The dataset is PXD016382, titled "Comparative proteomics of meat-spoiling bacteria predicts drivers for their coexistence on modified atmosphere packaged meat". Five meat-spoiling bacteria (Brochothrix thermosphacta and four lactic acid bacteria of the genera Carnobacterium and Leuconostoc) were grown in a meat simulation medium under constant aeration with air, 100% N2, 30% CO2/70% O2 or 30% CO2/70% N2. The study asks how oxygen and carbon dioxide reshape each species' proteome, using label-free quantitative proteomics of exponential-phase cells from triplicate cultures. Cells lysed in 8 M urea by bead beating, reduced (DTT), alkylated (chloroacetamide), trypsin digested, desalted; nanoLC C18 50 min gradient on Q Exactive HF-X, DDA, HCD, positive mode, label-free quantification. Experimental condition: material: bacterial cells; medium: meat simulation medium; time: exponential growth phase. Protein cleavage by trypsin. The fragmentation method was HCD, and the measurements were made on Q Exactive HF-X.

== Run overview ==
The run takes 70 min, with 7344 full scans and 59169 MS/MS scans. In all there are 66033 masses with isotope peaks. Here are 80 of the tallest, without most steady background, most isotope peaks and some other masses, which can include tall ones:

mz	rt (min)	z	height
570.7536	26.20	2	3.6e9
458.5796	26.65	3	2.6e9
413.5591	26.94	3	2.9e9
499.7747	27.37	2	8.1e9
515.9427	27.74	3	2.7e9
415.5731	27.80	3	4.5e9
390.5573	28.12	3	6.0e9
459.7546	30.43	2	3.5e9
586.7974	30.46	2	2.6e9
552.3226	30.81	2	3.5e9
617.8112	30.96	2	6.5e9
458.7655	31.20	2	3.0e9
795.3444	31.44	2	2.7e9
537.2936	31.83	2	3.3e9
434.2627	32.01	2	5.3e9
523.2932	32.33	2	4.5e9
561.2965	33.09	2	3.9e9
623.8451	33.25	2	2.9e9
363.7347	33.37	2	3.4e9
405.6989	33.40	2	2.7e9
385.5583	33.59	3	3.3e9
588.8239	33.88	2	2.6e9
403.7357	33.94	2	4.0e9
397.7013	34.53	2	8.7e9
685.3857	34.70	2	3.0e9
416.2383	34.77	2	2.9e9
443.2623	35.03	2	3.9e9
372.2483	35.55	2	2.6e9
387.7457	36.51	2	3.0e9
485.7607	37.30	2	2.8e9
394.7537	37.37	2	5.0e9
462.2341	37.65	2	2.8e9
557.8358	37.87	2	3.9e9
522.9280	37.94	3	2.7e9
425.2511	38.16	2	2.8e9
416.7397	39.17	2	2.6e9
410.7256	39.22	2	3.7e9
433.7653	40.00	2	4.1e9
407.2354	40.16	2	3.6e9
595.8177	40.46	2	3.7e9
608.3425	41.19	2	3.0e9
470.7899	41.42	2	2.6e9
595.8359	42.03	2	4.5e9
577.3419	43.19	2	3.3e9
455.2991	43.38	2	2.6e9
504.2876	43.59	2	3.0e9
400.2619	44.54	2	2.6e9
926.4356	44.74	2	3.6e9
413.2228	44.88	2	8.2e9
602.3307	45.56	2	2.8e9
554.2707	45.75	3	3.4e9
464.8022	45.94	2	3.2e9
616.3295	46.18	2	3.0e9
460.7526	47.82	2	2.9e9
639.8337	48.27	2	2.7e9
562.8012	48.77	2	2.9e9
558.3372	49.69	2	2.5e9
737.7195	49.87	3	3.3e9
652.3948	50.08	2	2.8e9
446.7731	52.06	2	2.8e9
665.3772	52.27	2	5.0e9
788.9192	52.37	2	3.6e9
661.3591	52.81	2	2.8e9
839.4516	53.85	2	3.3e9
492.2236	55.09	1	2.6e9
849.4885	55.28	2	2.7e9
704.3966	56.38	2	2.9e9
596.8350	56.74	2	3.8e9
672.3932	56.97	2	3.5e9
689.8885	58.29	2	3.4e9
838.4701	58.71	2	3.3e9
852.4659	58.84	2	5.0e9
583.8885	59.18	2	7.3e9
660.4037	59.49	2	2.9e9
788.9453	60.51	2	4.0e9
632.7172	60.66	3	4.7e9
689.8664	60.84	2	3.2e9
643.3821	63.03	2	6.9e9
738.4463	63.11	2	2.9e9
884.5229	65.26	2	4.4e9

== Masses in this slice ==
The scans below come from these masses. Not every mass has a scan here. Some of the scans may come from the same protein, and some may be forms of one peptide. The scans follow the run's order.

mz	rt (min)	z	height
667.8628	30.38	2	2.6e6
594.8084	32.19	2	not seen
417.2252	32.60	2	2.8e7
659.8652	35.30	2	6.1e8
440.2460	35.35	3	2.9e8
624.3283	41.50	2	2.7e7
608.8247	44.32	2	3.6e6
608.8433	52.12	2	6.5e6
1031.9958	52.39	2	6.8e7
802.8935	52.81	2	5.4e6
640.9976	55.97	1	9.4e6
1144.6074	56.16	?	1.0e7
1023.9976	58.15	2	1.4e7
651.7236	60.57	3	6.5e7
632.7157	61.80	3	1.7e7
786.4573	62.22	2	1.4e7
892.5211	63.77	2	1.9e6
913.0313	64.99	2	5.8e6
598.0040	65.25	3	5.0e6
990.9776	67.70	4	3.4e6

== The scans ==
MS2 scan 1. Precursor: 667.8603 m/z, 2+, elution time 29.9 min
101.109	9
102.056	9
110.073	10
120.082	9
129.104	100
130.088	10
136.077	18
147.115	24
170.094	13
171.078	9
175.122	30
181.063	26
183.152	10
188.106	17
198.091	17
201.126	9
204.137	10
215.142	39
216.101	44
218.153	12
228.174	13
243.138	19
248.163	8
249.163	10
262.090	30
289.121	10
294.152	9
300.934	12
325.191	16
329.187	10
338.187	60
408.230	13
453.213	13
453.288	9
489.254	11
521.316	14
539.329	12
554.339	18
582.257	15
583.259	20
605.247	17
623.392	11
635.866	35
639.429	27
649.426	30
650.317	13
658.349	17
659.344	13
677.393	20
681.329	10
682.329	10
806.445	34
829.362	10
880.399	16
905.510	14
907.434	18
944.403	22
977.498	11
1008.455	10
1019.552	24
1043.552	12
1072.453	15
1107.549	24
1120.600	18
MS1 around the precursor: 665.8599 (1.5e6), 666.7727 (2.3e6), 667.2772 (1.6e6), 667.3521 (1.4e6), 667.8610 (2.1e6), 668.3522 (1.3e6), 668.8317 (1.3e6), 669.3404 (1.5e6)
Matched peaks:
147.12  y1 +K
294.15  y2 +M[Oxidation]
907.43  y8
1107.55  y10 +TV
228.17  b2 +KV
129.10  y1-H2O
130.09  y1-NH3
1043.55  y10-CH4SO
539.33  b5-H2O
101.11  a1
635.87  p-CH4SO++
659.34  p-NH3++
102.06  immonium E
ID: KVTVEEVNAAM[Oxidation]K 0.90
From: Glyceraldehyde-3-phosphate dehydrogenase (gap, A0A1D2K175)

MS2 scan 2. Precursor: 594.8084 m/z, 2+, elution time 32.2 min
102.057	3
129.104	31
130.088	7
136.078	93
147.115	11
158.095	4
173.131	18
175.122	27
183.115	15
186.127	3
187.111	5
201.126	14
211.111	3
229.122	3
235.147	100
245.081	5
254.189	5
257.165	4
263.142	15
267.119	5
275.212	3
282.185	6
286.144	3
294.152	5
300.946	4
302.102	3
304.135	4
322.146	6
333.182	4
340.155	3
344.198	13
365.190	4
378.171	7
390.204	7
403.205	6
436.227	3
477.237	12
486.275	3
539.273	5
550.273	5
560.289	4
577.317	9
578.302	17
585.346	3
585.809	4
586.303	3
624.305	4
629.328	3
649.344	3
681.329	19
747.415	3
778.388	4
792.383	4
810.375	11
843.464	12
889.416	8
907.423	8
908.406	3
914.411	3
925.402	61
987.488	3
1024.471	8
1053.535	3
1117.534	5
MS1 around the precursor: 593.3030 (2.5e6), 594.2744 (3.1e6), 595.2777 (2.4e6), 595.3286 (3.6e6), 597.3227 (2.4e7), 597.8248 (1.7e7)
Matched peaks:
147.12  y1 +K
294.15  y2 +M[Oxidation]
365.19  y3 +A
436.23  y4 +A
550.27  y5 +N
649.34  y6 +V
778.39  y7 +E
889.42  y8 +E[Dehydrated]
201.13  b2 +VT
129.10  y1-H2O
130.09  y1-NH3
486.28  y5-CH4SO
585.35  y6-CH4SO
183.12  b2-H2O
282.19  b3-H2O
173.13  a2
102.06  immonium E
ID: VTVE[Dehydrated]EVNAAM[Oxidation]K 0.20; alternatively VT[Dehydrated]VEEVNAAM[Oxidation]K 0.10
The site of the modification is ambiguous.
From: Glyceraldehyde-3-phosphate dehydrogenase (gap, A0A1D2K175), if the peptide is right

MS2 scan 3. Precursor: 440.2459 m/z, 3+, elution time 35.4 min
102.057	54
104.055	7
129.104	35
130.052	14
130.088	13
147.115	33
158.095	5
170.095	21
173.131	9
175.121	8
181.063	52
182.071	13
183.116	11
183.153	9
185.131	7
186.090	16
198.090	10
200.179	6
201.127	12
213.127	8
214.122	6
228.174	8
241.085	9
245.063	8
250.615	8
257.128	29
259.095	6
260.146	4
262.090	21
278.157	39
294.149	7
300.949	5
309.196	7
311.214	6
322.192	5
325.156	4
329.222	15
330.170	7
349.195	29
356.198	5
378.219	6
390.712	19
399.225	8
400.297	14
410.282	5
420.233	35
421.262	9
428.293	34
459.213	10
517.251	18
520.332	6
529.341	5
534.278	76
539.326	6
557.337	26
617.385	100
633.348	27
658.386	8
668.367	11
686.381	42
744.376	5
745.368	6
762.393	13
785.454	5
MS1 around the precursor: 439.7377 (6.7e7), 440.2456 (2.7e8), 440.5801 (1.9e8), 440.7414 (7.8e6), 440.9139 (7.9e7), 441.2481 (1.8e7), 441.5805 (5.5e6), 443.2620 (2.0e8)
Against scan 1, this peptide measures about 15.99 Da lighter. Shared peaks include that scan's b2 and y1. Moved by the same mass: that scan's y2 to 278.16.
Matched peaks:
147.12  y1 +K
278.16  y2 +M
349.20  y3 +A
420.23  y4 +A
534.28  y5 +N
633.35  y6 +V
762.39  y7 +E
228.17  b2 +KV
329.22  b3 +T
428.29  b4 +V
557.34  b5 +E
686.38  b6 +E
785.45  b7 +V
129.10  y1-H2O
130.09  y1-NH3
260.15  y2-H2O
517.25  y5-NH3
744.38  y7-H2O
745.37  y7-NH3
311.21  b3-H2O
410.28  b4-H2O
539.33  b5-H2O
668.37  b6-H2O
200.18  a2
400.30  a4
529.34  a5
658.39  a6
158.10  internal NA-CO
173.13  internal VT-CO
183.12  internal VT-H2O
186.09  internal NA
201.13  internal VT
214.12  internal VN
241.09  internal EE-H2O
257.13  internal NAA
259.10  internal EE
330.17  internal TVE
356.20  internal VNAA
459.21  internal TVEE
102.06  immonium E
104.06  immonium M
ID: KVTVEEVNAAMK 0.99
From: Glyceraldehyde-3-phosphate dehydrogenase (gap, A0A1D2K175)

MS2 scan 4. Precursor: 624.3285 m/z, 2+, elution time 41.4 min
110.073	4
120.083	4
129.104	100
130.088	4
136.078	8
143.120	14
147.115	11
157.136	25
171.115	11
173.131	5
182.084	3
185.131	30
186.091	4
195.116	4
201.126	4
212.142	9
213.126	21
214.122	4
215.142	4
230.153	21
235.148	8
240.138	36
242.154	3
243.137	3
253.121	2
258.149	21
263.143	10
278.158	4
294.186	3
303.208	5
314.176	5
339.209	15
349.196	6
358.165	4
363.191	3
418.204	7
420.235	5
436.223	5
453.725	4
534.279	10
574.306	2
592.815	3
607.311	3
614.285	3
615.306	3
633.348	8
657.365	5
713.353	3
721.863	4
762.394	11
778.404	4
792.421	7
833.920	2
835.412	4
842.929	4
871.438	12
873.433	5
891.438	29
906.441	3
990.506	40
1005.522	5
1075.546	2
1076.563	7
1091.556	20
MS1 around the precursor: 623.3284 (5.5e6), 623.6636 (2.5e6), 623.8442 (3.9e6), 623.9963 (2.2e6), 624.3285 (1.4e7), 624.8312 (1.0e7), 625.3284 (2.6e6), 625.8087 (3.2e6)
Relative to scan 3, this peptide measures about 71.07 Da lighter. Recurring here: that scan's y1, y2, y3, y4, y5, y6 and y7. Shifted by that mass: that scan's b3 to 258.15 (b2 here), b6 to 615.31 (b5 here).
Matched peaks:
147.12  y1 +K
278.16  y2 +M
349.20  y3 +A
420.24  y4 +A
534.28  y5 +N
633.35  y6 +V
762.39  y7 +E
891.44  y8 +E
990.51  y9 +V
1091.56  y10 +T
258.15  b2 +[Carbamidomethyl]-VT
615.31  b5 +VEE
130.09  y1-NH3
873.43  y8-H2O
240.14  b2-H2O
339.21  b3-H2O
129.10  a1
230.15  a2
173.13  internal TV-CO
186.09  internal NA
201.13  internal TV
214.12  internal VN
358.17  internal VEE
ID: [Carbamidomethyl]-VTVEEVNAAMK 0.85
From: Glyceraldehyde-3-phosphate dehydrogenase (gap, A0A1D2K175)

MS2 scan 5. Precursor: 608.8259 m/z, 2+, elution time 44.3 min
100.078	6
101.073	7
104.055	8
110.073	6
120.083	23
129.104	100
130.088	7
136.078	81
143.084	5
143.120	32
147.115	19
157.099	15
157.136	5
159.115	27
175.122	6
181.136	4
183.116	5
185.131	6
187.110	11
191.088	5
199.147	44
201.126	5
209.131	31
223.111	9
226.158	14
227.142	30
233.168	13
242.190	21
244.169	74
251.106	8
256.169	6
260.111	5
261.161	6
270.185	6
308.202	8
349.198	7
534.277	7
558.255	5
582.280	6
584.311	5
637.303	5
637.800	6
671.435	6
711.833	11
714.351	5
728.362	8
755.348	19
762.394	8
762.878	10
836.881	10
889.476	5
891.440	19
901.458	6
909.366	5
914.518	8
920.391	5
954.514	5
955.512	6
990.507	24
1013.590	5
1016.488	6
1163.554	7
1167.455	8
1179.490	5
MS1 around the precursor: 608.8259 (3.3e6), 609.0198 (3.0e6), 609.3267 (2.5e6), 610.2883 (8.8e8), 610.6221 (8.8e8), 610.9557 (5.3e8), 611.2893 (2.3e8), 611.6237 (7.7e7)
Against scan 4, the neutral mass is about 31.01 Da lighter. Recurring here: scan 4's y1, y3, y5, y7, y8 and y9. Moved by the same mass: that scan's b2 to 227.14.
Matched peaks:
147.12  y1 +K
349.20  y3 +AM
534.28  y5 +NA
762.39  y7 +EV
891.44  y8 +E
990.51  y9 +V
227.14  b2 +[Delta:H(2)C(2)]-VT
129.10  y1-H2O
130.09  y1-NH3
209.13  b2-H2O
308.20  b3-H2O
199.15  a2
104.06  immonium M
ID: [Delta:H(2)C(2)]-VTVEEVNAAMK 0.80
From: Glyceraldehyde-3-phosphate dehydrogenase (gap, A0A1D2K175), if the peptide is right

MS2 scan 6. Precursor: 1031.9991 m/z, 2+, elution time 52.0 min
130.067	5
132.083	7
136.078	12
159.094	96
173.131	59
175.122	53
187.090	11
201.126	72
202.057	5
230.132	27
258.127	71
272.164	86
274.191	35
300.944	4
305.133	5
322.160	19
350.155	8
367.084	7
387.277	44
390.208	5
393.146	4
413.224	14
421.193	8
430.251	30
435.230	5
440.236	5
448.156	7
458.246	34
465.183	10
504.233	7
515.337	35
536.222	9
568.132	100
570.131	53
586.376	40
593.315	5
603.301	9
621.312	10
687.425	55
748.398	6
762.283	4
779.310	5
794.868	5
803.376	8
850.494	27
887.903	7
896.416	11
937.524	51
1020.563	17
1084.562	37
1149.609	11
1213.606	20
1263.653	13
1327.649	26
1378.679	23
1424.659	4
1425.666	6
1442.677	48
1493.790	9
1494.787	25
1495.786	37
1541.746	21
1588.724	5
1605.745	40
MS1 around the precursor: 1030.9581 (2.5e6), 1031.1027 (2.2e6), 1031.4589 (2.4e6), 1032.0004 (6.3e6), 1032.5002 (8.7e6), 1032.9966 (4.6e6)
Matched peaks:
175.12  y1 +R
274.19  y2 +V
387.28  y3 +L
515.34  y4 +Q
586.38  y5 +A
687.43  y6 +T
850.49  y7 +Y
937.52  y8 +S
1084.56  y9 +M[Oxidation]
1213.61  y10 +E
1327.65  y11 +N
1442.68  y12 +D
1605.75  y13 +Y
803.38  y13++
896.42  y14++ +W
201.13  b2 +TV
272.16  b3 +A
458.25  b4 +W
621.31  b5 +Y
1020.56  y9-CH4SO
1149.61  y10-CH4SO
1263.65  y11-CH4SO
1378.68  y12-CH4SO
1424.66  y12-H2O
1541.75  y13-CH4SO
1588.72  y13-NH3
794.87  y13-NH3++
887.90  y14-NH3++
440.24  b4-H2O
603.30  b5-H2O
173.13  a2
430.25  a4
593.32  a5
230.13  internal AW-CO
258.13  internal AW
322.16  internal WY-CO
350.16  internal WY
393.15  internal YDN
421.19  internal AWY
465.18  internal WYD
536.22  internal AWYD
136.08  immonium Y
159.09  immonium W
1425.67  y12-H2O isotope
ID: TVAWYDNEM[Oxidation]SYTAQLVR 0.99
From: Glyceraldehyde-3-phosphate dehydrogenase (gap, A0A1D2K175)

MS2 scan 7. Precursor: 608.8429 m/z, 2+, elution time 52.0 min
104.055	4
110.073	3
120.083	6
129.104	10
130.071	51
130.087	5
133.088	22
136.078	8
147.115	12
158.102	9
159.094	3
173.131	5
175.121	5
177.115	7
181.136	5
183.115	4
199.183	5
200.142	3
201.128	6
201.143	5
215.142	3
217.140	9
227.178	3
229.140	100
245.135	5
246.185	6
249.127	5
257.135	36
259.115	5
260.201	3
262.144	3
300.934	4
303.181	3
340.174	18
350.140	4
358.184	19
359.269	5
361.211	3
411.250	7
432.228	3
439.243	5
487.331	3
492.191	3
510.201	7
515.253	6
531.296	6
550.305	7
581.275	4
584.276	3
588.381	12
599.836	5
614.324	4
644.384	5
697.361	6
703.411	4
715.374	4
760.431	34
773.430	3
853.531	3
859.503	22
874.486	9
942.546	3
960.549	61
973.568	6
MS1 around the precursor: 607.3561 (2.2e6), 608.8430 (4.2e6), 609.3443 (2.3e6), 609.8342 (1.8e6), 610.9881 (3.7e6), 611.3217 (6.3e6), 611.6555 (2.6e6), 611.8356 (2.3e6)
Matched peaks:
147.12  y1 +K
246.19  y2 +V
359.27  y3 +L
487.33  y4 +Q
588.38  y5 +T
703.41  y6 +D
760.43  y7 +G
859.50  y8 +V
960.55  y9 +T
257.14  b2 +[Delta:H(2)C(2)]-VM
358.18  b3 +T
129.10  y1-H2O
130.09  y1-NH3
942.55  y9-H2O
340.17  b3-H2O
439.24  b4-H2O
229.14  a2
599.84  p-H2O++
173.13  internal TV-CO
183.12  internal TV-H2O
201.13  internal TV
104.06  immonium M
ID: [Delta:H(2)C(2)]-VMTVGDTQLVK 0.70
From: Glyceraldehyde-3-phosphate dehydrogenase (gap, A0A1D2K175), if the peptide is right

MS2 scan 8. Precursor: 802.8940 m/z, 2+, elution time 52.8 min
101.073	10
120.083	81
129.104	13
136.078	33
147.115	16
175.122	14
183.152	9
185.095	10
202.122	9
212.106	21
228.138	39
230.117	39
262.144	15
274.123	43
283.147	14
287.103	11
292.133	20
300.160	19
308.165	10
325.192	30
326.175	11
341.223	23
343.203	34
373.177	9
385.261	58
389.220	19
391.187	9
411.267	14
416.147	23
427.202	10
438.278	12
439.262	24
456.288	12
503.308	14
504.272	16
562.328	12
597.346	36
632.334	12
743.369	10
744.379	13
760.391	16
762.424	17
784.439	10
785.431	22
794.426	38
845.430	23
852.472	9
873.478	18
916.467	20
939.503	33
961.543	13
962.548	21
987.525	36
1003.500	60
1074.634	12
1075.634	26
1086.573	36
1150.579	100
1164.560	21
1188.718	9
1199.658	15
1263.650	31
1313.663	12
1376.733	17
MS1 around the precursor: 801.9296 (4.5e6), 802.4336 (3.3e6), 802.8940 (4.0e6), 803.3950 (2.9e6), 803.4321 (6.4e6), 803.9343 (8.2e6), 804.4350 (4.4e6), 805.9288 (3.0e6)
Matched peaks:
147.12  y1 +K
262.14  y2 +D
391.19  y3 +E
504.27  y4 +L
632.33  y5 +Q
760.39  y6 +Q
873.48  y7 +L
987.53  y8 +N
1150.58  y9 +Y
1313.66  y10 +Y
292.13  b3 +GSF
129.10  y1-H2O
373.18  y3-H2O
743.37  y6-NH3
274.12  b3-H2O
101.07  immonium Q
120.08  immonium F
136.08  immonium Y
ID: GSFYYNLQQLEDK 0.99
From: Putative transcriptional regulator (BTBSAS_20120, A0A2X0R2D9)
Apparently also in the isolation window: QTLLFSATM[Oxidation]PDPIR, 2+, precursor 803.43. Ions: y1 175.12, b2 230.12, b3 343.20, y3 385.26, b4 456.29, y5 597.35, y6 744.38, y7 845.43, y8 916.47, y9 1003.50, y11 1263.65

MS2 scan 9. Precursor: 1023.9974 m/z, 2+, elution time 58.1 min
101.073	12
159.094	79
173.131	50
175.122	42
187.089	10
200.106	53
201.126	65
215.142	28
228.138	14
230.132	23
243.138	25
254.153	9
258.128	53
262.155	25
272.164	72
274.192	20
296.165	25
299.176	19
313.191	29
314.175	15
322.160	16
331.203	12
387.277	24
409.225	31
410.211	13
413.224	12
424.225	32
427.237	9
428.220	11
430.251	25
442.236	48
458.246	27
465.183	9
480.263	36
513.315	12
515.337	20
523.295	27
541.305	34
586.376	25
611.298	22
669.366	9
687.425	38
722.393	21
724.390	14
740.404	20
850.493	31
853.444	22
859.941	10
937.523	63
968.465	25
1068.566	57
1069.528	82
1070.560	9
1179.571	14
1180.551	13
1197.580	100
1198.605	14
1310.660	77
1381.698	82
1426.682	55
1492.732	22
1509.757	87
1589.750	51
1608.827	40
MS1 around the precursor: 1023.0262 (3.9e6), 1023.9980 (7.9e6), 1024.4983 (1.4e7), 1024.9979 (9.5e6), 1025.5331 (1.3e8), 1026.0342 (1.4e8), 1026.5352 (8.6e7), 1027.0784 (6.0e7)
Against scan 6, the neutral mass is about 16.00 Da lighter. The peaks in common include scan 6's y1, y2, y3, y4, y5, y6, y7 and y8. Shifted by that mass: scan 6's y9 to 1068.57, y12 to 1426.68, y13 to 1589.75.
Matched peaks:
175.12  y1 +R
274.19  y2 +V
387.28  y3 +L
515.34  y4 +Q
586.38  y5 +A
687.43  y6 +T
850.49  y7 +Y
937.52  y8 +S
1068.57  y9 +M
1426.68  y12 +DNE
1589.75  y13 +Y
201.13  b2 +TV
272.16  b3 +A
458.25  b4 +W
254.15  b3-H2O
173.13  a2
430.25  a4
200.11  internal AQ
230.13  internal AW-CO
258.13  internal AW
313.19  internal AQL
465.18  internal WYD
101.07  immonium Q
159.09  immonium W
ID: TVAWYDNEMSYTAQLVR 0.99
From: Glyceraldehyde-3-phosphate dehydrogenase (gap, A0A1D2K175)

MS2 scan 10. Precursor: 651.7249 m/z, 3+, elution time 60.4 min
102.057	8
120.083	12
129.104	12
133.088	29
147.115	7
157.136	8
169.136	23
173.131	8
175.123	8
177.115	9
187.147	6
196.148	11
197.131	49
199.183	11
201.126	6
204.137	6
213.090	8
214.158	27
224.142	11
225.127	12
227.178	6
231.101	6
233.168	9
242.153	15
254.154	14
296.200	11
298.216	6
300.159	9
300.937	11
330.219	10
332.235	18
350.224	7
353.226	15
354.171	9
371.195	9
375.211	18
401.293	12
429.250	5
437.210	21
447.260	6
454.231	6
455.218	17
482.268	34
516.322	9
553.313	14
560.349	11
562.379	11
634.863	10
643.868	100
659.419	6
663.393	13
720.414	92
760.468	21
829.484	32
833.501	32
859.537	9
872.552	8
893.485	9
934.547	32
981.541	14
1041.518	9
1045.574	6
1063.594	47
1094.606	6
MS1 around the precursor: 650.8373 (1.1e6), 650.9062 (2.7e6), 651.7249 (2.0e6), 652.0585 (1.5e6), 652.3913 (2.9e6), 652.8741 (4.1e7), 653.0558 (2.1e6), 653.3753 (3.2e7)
Matched peaks:
147.12  y1 +K
332.24  y2 +K[Carbamidomethyl]
447.26  y3 +D
560.35  y4 +L
659.42  y5 +V
760.47  y6 +T
859.54  y7 +V
829.48  y15++
197.13  b2 +VP
296.20  b3 +V
981.54  b10
129.10  y1-H2O
429.25  y3-H2O
169.14  a2
102.06  immonium E
ID: VPVPTGSLTELVTVLDK[Carbamidomethyl]K 0.75
From: Glyceraldehyde-3-phosphate dehydrogenase (gap, A0A1D2K175), if the peptide is right

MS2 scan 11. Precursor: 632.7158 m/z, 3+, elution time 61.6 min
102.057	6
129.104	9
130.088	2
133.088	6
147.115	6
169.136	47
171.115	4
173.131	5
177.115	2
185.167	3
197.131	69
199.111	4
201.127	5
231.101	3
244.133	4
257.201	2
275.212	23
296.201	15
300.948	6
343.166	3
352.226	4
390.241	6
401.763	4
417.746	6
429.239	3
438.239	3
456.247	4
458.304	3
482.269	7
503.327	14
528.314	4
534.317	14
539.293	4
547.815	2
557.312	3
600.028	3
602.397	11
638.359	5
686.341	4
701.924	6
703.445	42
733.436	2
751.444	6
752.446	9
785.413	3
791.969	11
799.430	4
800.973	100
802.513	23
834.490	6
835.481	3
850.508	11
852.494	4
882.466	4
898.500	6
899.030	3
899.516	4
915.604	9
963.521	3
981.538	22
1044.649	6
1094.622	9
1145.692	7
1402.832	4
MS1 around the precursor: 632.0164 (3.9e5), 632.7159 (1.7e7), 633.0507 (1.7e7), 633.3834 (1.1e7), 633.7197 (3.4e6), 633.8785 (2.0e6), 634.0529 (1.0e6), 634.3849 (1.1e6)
Matched peaks:
147.12  y1 +K
275.21  y2 +K
390.24  y3 +D
503.33  y4 +L
602.40  y5 +V
703.45  y6 +T
352.23  y6++
802.51  y7 +V
401.76  y7++
915.60  y8 +L
458.30  y8++
1044.65  y9 +E
1145.69  y10 +T
1402.83  y13 +GSL
701.92  y13++
752.45  y14++ +T
800.97  y15++ +P
534.32  y15+++
850.51  y16++ +V
899.03  y17++ +P
197.13  b2 +VP
296.20  b3 +V
638.36  b7
751.44  b8 +L
852.49  b9 +T
981.54  b10 +E
1094.62  b11 +L
129.10  y1-H2O
130.09  y1-NH3
257.20  y2-H2O
791.97  y15-H2O++
733.44  b8-H2O
834.49  b9-H2O
963.52  b10-H2O
169.14  a2
171.12  internal PT-CO
173.13  internal SL-CO
199.11  internal PT
201.13  internal SL
231.10  internal TE
244.13  internal DK
343.17  internal PTGS
429.24  internal TVLD
539.29  internal PVPTGS
102.06  immonium E
ID: VPVPTGSLTELVTVLDKK 0.99
From: Glyceraldehyde-3-phosphate dehydrogenase (gap, A0A1D2K175)

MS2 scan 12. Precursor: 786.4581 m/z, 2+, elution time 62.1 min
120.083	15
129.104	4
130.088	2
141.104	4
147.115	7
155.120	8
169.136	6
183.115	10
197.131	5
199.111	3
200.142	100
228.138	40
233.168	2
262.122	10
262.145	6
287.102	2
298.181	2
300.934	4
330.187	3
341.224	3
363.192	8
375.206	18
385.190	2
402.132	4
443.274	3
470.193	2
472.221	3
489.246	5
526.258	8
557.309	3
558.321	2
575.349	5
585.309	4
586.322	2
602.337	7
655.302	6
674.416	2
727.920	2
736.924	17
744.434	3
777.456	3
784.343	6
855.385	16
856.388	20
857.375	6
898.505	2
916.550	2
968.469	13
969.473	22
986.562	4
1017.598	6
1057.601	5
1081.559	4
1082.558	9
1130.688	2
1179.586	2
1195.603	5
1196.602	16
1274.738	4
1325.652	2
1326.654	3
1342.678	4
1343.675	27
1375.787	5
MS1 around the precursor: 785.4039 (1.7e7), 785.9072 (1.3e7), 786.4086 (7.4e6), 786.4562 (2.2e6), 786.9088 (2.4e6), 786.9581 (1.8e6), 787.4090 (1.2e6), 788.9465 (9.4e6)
Against scan 11, this peptide measures about 324.22 Da lighter. Recurring here: that scan's b2 and y1. Shifted by that mass, divided by the ion's charge: scan 11's y17++ to 736.92 (y14++ here).
Matched peaks:
147.12  y1 +K
262.15  y2 +D
575.35  y5 +TVL
674.42  y6 +V
916.55  y8 +EL
1017.60  y9 +T
1130.69  y10 +L
1274.74  y12 +GS
1375.79  y13 +T
736.92  y14++ +P
197.13  b2 +VP
298.18  b3 +T
898.51  b9
129.10  y1-H2O
130.09  y1-NH3
558.32  y5-NH3
727.92  y14-H2O++
169.14  a2
777.46  p-H2O++
ID: VPTGSLTELVTVLDK 0.90
From: Glyceraldehyde-3-phosphate dehydrogenase (gap, A0A1D2K175)

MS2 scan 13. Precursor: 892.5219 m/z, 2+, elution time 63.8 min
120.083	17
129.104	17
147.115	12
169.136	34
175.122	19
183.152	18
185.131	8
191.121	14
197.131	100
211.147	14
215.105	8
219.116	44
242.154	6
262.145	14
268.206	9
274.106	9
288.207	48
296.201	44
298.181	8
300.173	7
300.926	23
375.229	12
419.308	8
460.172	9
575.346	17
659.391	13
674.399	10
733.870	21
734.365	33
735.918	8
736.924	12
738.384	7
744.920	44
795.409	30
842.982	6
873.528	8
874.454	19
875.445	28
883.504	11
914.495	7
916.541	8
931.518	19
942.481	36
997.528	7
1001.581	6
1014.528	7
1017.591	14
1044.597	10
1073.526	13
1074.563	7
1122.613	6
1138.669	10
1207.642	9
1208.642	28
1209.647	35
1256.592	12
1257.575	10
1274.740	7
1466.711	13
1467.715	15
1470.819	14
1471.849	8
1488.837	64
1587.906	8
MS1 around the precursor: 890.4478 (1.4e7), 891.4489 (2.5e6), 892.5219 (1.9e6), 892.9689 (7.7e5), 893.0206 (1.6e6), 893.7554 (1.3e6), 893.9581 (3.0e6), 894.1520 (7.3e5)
Against scan 11, the neutral mass is about 112.10 Da lighter. The peaks in common include scan 11's b2, b3 and y1. Moved by the same mass, divided by the ion's charge: that scan's y15++ to 744.92 (y14++ here), y17++ to 842.98 (y16++ here).
Matched peaks:
147.12  y1 +K
262.15  y2 +D
375.23  y3 +L
575.35  y5 +TV
916.54  y8 +ELV
1017.59  y9 +T
1274.74  y12 +GSL
1488.84  y14 +P[Oxidation]T
744.92  y14++
1587.91  y15 +V
842.98  y16++ +P
197.13  b2 +VP
296.20  b3 +V
997.53  b10
129.10  y1-H2O
1470.82  y14-H2O
735.92  y14-H2O++
169.14  a2
268.21  a3
883.50  p-H2O++
ID: VPVP[Oxidation]TGSLTELVTVLDK 0.75
From: Glyceraldehyde-3-phosphate dehydrogenase (gap, A0A1D2K175), if the peptide is right

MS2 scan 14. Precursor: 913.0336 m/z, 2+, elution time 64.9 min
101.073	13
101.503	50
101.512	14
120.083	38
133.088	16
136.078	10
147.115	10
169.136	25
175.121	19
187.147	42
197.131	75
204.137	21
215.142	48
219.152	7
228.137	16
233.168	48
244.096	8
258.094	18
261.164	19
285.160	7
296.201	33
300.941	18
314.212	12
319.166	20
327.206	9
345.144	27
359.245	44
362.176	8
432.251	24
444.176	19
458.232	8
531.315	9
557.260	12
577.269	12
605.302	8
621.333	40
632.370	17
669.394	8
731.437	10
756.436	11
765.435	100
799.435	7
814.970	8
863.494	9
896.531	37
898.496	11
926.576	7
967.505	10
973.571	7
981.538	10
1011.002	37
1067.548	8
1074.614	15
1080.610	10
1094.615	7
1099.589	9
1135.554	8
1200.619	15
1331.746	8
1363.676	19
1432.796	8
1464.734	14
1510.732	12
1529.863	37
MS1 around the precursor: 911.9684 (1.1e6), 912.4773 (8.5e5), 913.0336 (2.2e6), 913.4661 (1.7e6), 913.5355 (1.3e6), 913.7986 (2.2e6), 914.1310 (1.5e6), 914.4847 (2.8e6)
Matched peaks:
204.14  y1 +K[Carbamidomethyl]
319.17  y2 +D
432.25  y3 +L
531.32  y4 +V
632.37  y5 +T
731.44  y6 +V
973.57  y8 +EL
1074.61  y9 +T
1432.80  y13
1529.86  y14 +P
765.44  y14++
814.97  y15++ +V
863.49  y16++ +P
197.13  b2 +VP
296.20  b3 +V
981.54  b10
1094.62  b11 +L
756.44  y14-H2O++
169.14  a2
314.21  internal LVT
ID: VPVPTGSLTELVTVLDK[Carbamidomethyl] 0.40; alternatively VPVPTGSLTELVTVLD[Carbamidomethyl]K 0.35
The site of the modification is ambiguous.
From: Glyceraldehyde-3-phosphate dehydrogenase (gap, A0A1D2K175), if the peptide is right

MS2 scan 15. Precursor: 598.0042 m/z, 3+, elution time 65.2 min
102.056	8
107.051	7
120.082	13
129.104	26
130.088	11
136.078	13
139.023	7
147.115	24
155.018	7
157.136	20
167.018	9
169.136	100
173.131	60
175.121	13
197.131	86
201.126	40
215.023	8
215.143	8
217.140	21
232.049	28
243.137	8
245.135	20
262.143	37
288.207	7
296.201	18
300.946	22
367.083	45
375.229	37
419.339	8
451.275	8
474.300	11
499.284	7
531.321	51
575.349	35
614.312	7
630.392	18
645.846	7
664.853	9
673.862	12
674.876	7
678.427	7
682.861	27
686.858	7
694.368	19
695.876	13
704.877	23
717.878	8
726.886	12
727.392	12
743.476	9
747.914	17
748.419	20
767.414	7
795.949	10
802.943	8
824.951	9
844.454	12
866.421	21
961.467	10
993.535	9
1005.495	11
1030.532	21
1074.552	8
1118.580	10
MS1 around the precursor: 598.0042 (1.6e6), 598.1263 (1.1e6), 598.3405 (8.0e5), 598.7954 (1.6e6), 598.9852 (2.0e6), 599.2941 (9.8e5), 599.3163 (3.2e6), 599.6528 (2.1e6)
Compared with scan 11, the neutral mass is about 104.13 Da lighter. Recurring here: scan 11's b2, b3 and y1.
Matched peaks:
147.12  y1 +K
262.14  y2 +D
375.23  y3 +L
474.30  y4 +V
575.35  y5 +T
197.13  b2 +VP
296.20  b3 +V
1005.50  b10
1118.58  b11 +L
129.10  y1-H2O
130.09  y1-NH3
169.14  a2
ID: VPVPTGSLTELVTVLDK + an aluminium ion in place of three protons (+23.958 Da) (site open) 0.90
From: Glyceraldehyde-3-phosphate dehydrogenase (gap, A0A1D2K175)

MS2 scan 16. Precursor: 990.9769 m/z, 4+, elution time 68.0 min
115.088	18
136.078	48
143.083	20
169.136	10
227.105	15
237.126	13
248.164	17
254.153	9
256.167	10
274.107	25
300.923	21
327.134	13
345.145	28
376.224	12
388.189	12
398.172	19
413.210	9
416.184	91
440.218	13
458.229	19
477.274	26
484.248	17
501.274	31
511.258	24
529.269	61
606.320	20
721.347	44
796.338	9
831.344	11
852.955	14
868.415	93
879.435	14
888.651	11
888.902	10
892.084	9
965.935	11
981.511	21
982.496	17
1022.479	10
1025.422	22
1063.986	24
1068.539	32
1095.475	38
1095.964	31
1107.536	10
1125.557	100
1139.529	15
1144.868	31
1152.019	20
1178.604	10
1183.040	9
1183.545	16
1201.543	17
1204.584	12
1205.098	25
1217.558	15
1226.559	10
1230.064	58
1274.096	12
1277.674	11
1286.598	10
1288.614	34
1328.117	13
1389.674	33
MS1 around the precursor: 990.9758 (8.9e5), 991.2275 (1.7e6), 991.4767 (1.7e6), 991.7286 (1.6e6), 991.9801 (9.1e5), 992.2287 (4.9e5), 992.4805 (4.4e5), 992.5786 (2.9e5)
Matched peaks:
248.16  y2 +TK
376.22  y3 +Q
477.27  y4 +T
606.32  y5 +E
721.35  y6 +D
868.42  y7 +F
981.51  y8 +L
1068.54  y9 +S
1125.56  y10 +G
1288.61  y11 +Y
1389.67  y12 +T
143.08  b2 +AA
345.15  b4 +SD
416.18  b5 +A
529.27  b6 +I
327.13  b4-H2O
398.17  b5-H2O
511.26  b6-H2O
115.09  a2
388.19  a5
501.27  a6
227.11  internal PE
274.11  internal ASD
440.22  internal NDPI
136.08  immonium Y
ID: AASDAIPETFGYTNDPIVSSDIVGITYGSLFDETQTK with a calcium ion in place of two protons (+37.947 Da); the site is not settled 0.40
From: Glyceraldehyde-3-phosphate dehydrogenase (gap, A0A1D2K175), if the peptide is right

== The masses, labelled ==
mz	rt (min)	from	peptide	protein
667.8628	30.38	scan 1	KVTVEEVNAAM[Oxidation]K	gap
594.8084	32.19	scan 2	VTVE[Dehydrated]EVNAAM[Oxidation]K (only a guess)	gap, if the peptide is right
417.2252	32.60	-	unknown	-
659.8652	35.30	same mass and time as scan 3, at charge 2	KVTVEEVNAAMK	gap
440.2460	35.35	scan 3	KVTVEEVNAAMK	gap
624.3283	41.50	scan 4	[Carbamidomethyl]-VTVEEVNAAMK	gap
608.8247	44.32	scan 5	[Delta:H(2)C(2)]-VTVEEVNAAMK (uncertain)	gap, if the peptide is right
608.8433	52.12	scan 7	[Delta:H(2)C(2)]-VMTVGDTQLVK (uncertain)	gap, if the peptide is right
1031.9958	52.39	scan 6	TVAWYDNEM[Oxidation]SYTAQLVR	gap
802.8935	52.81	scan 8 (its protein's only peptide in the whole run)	GSFYYNLQQLEDK	Putative transcriptional regulator (A0A2X0R2D9) (rests on one peptide)
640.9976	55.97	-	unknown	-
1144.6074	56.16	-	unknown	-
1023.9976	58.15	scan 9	TVAWYDNEMSYTAQLVR	gap
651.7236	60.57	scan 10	VPVPTGSLTELVTVLDK[Carbamidomethyl]K (uncertain)	gap, if the peptide is right
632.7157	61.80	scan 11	VPVPTGSLTELVTVLDKK	gap
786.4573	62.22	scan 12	VPTGSLTELVTVLDK	gap
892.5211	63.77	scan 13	VPVP[Oxidation]TGSLTELVTVLDK (uncertain)	gap, if the peptide is right
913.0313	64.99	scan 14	VPVPTGSLTELVTVLDK[Carbamidomethyl] (only a guess)	gap, if the peptide is right
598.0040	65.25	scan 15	VPVPTGSLTELVTVLDK and an aluminium ion in place of three protons (+23.958 Da), position not fixed by the fragments	gap
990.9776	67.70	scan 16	AASDAIPETFGYTNDPIVSSDIVGITYGSLFDETQTK with a calcium ion in place of two protons (+37.947 Da); the site is not settled (only a guess)	gap, if the peptide is right

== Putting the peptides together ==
- Scans 1, 3, 4, 6, 9, 11, 12 and 15: 6 peptides of Glyceraldehyde-3-phosphate dehydrogenase (gap, A0A1D2K175). These scans cover residues 235-263 and 312-328 of its 338 residues. Scans 2, 5, 7, 10, 13, 14 and 16 may belong here too.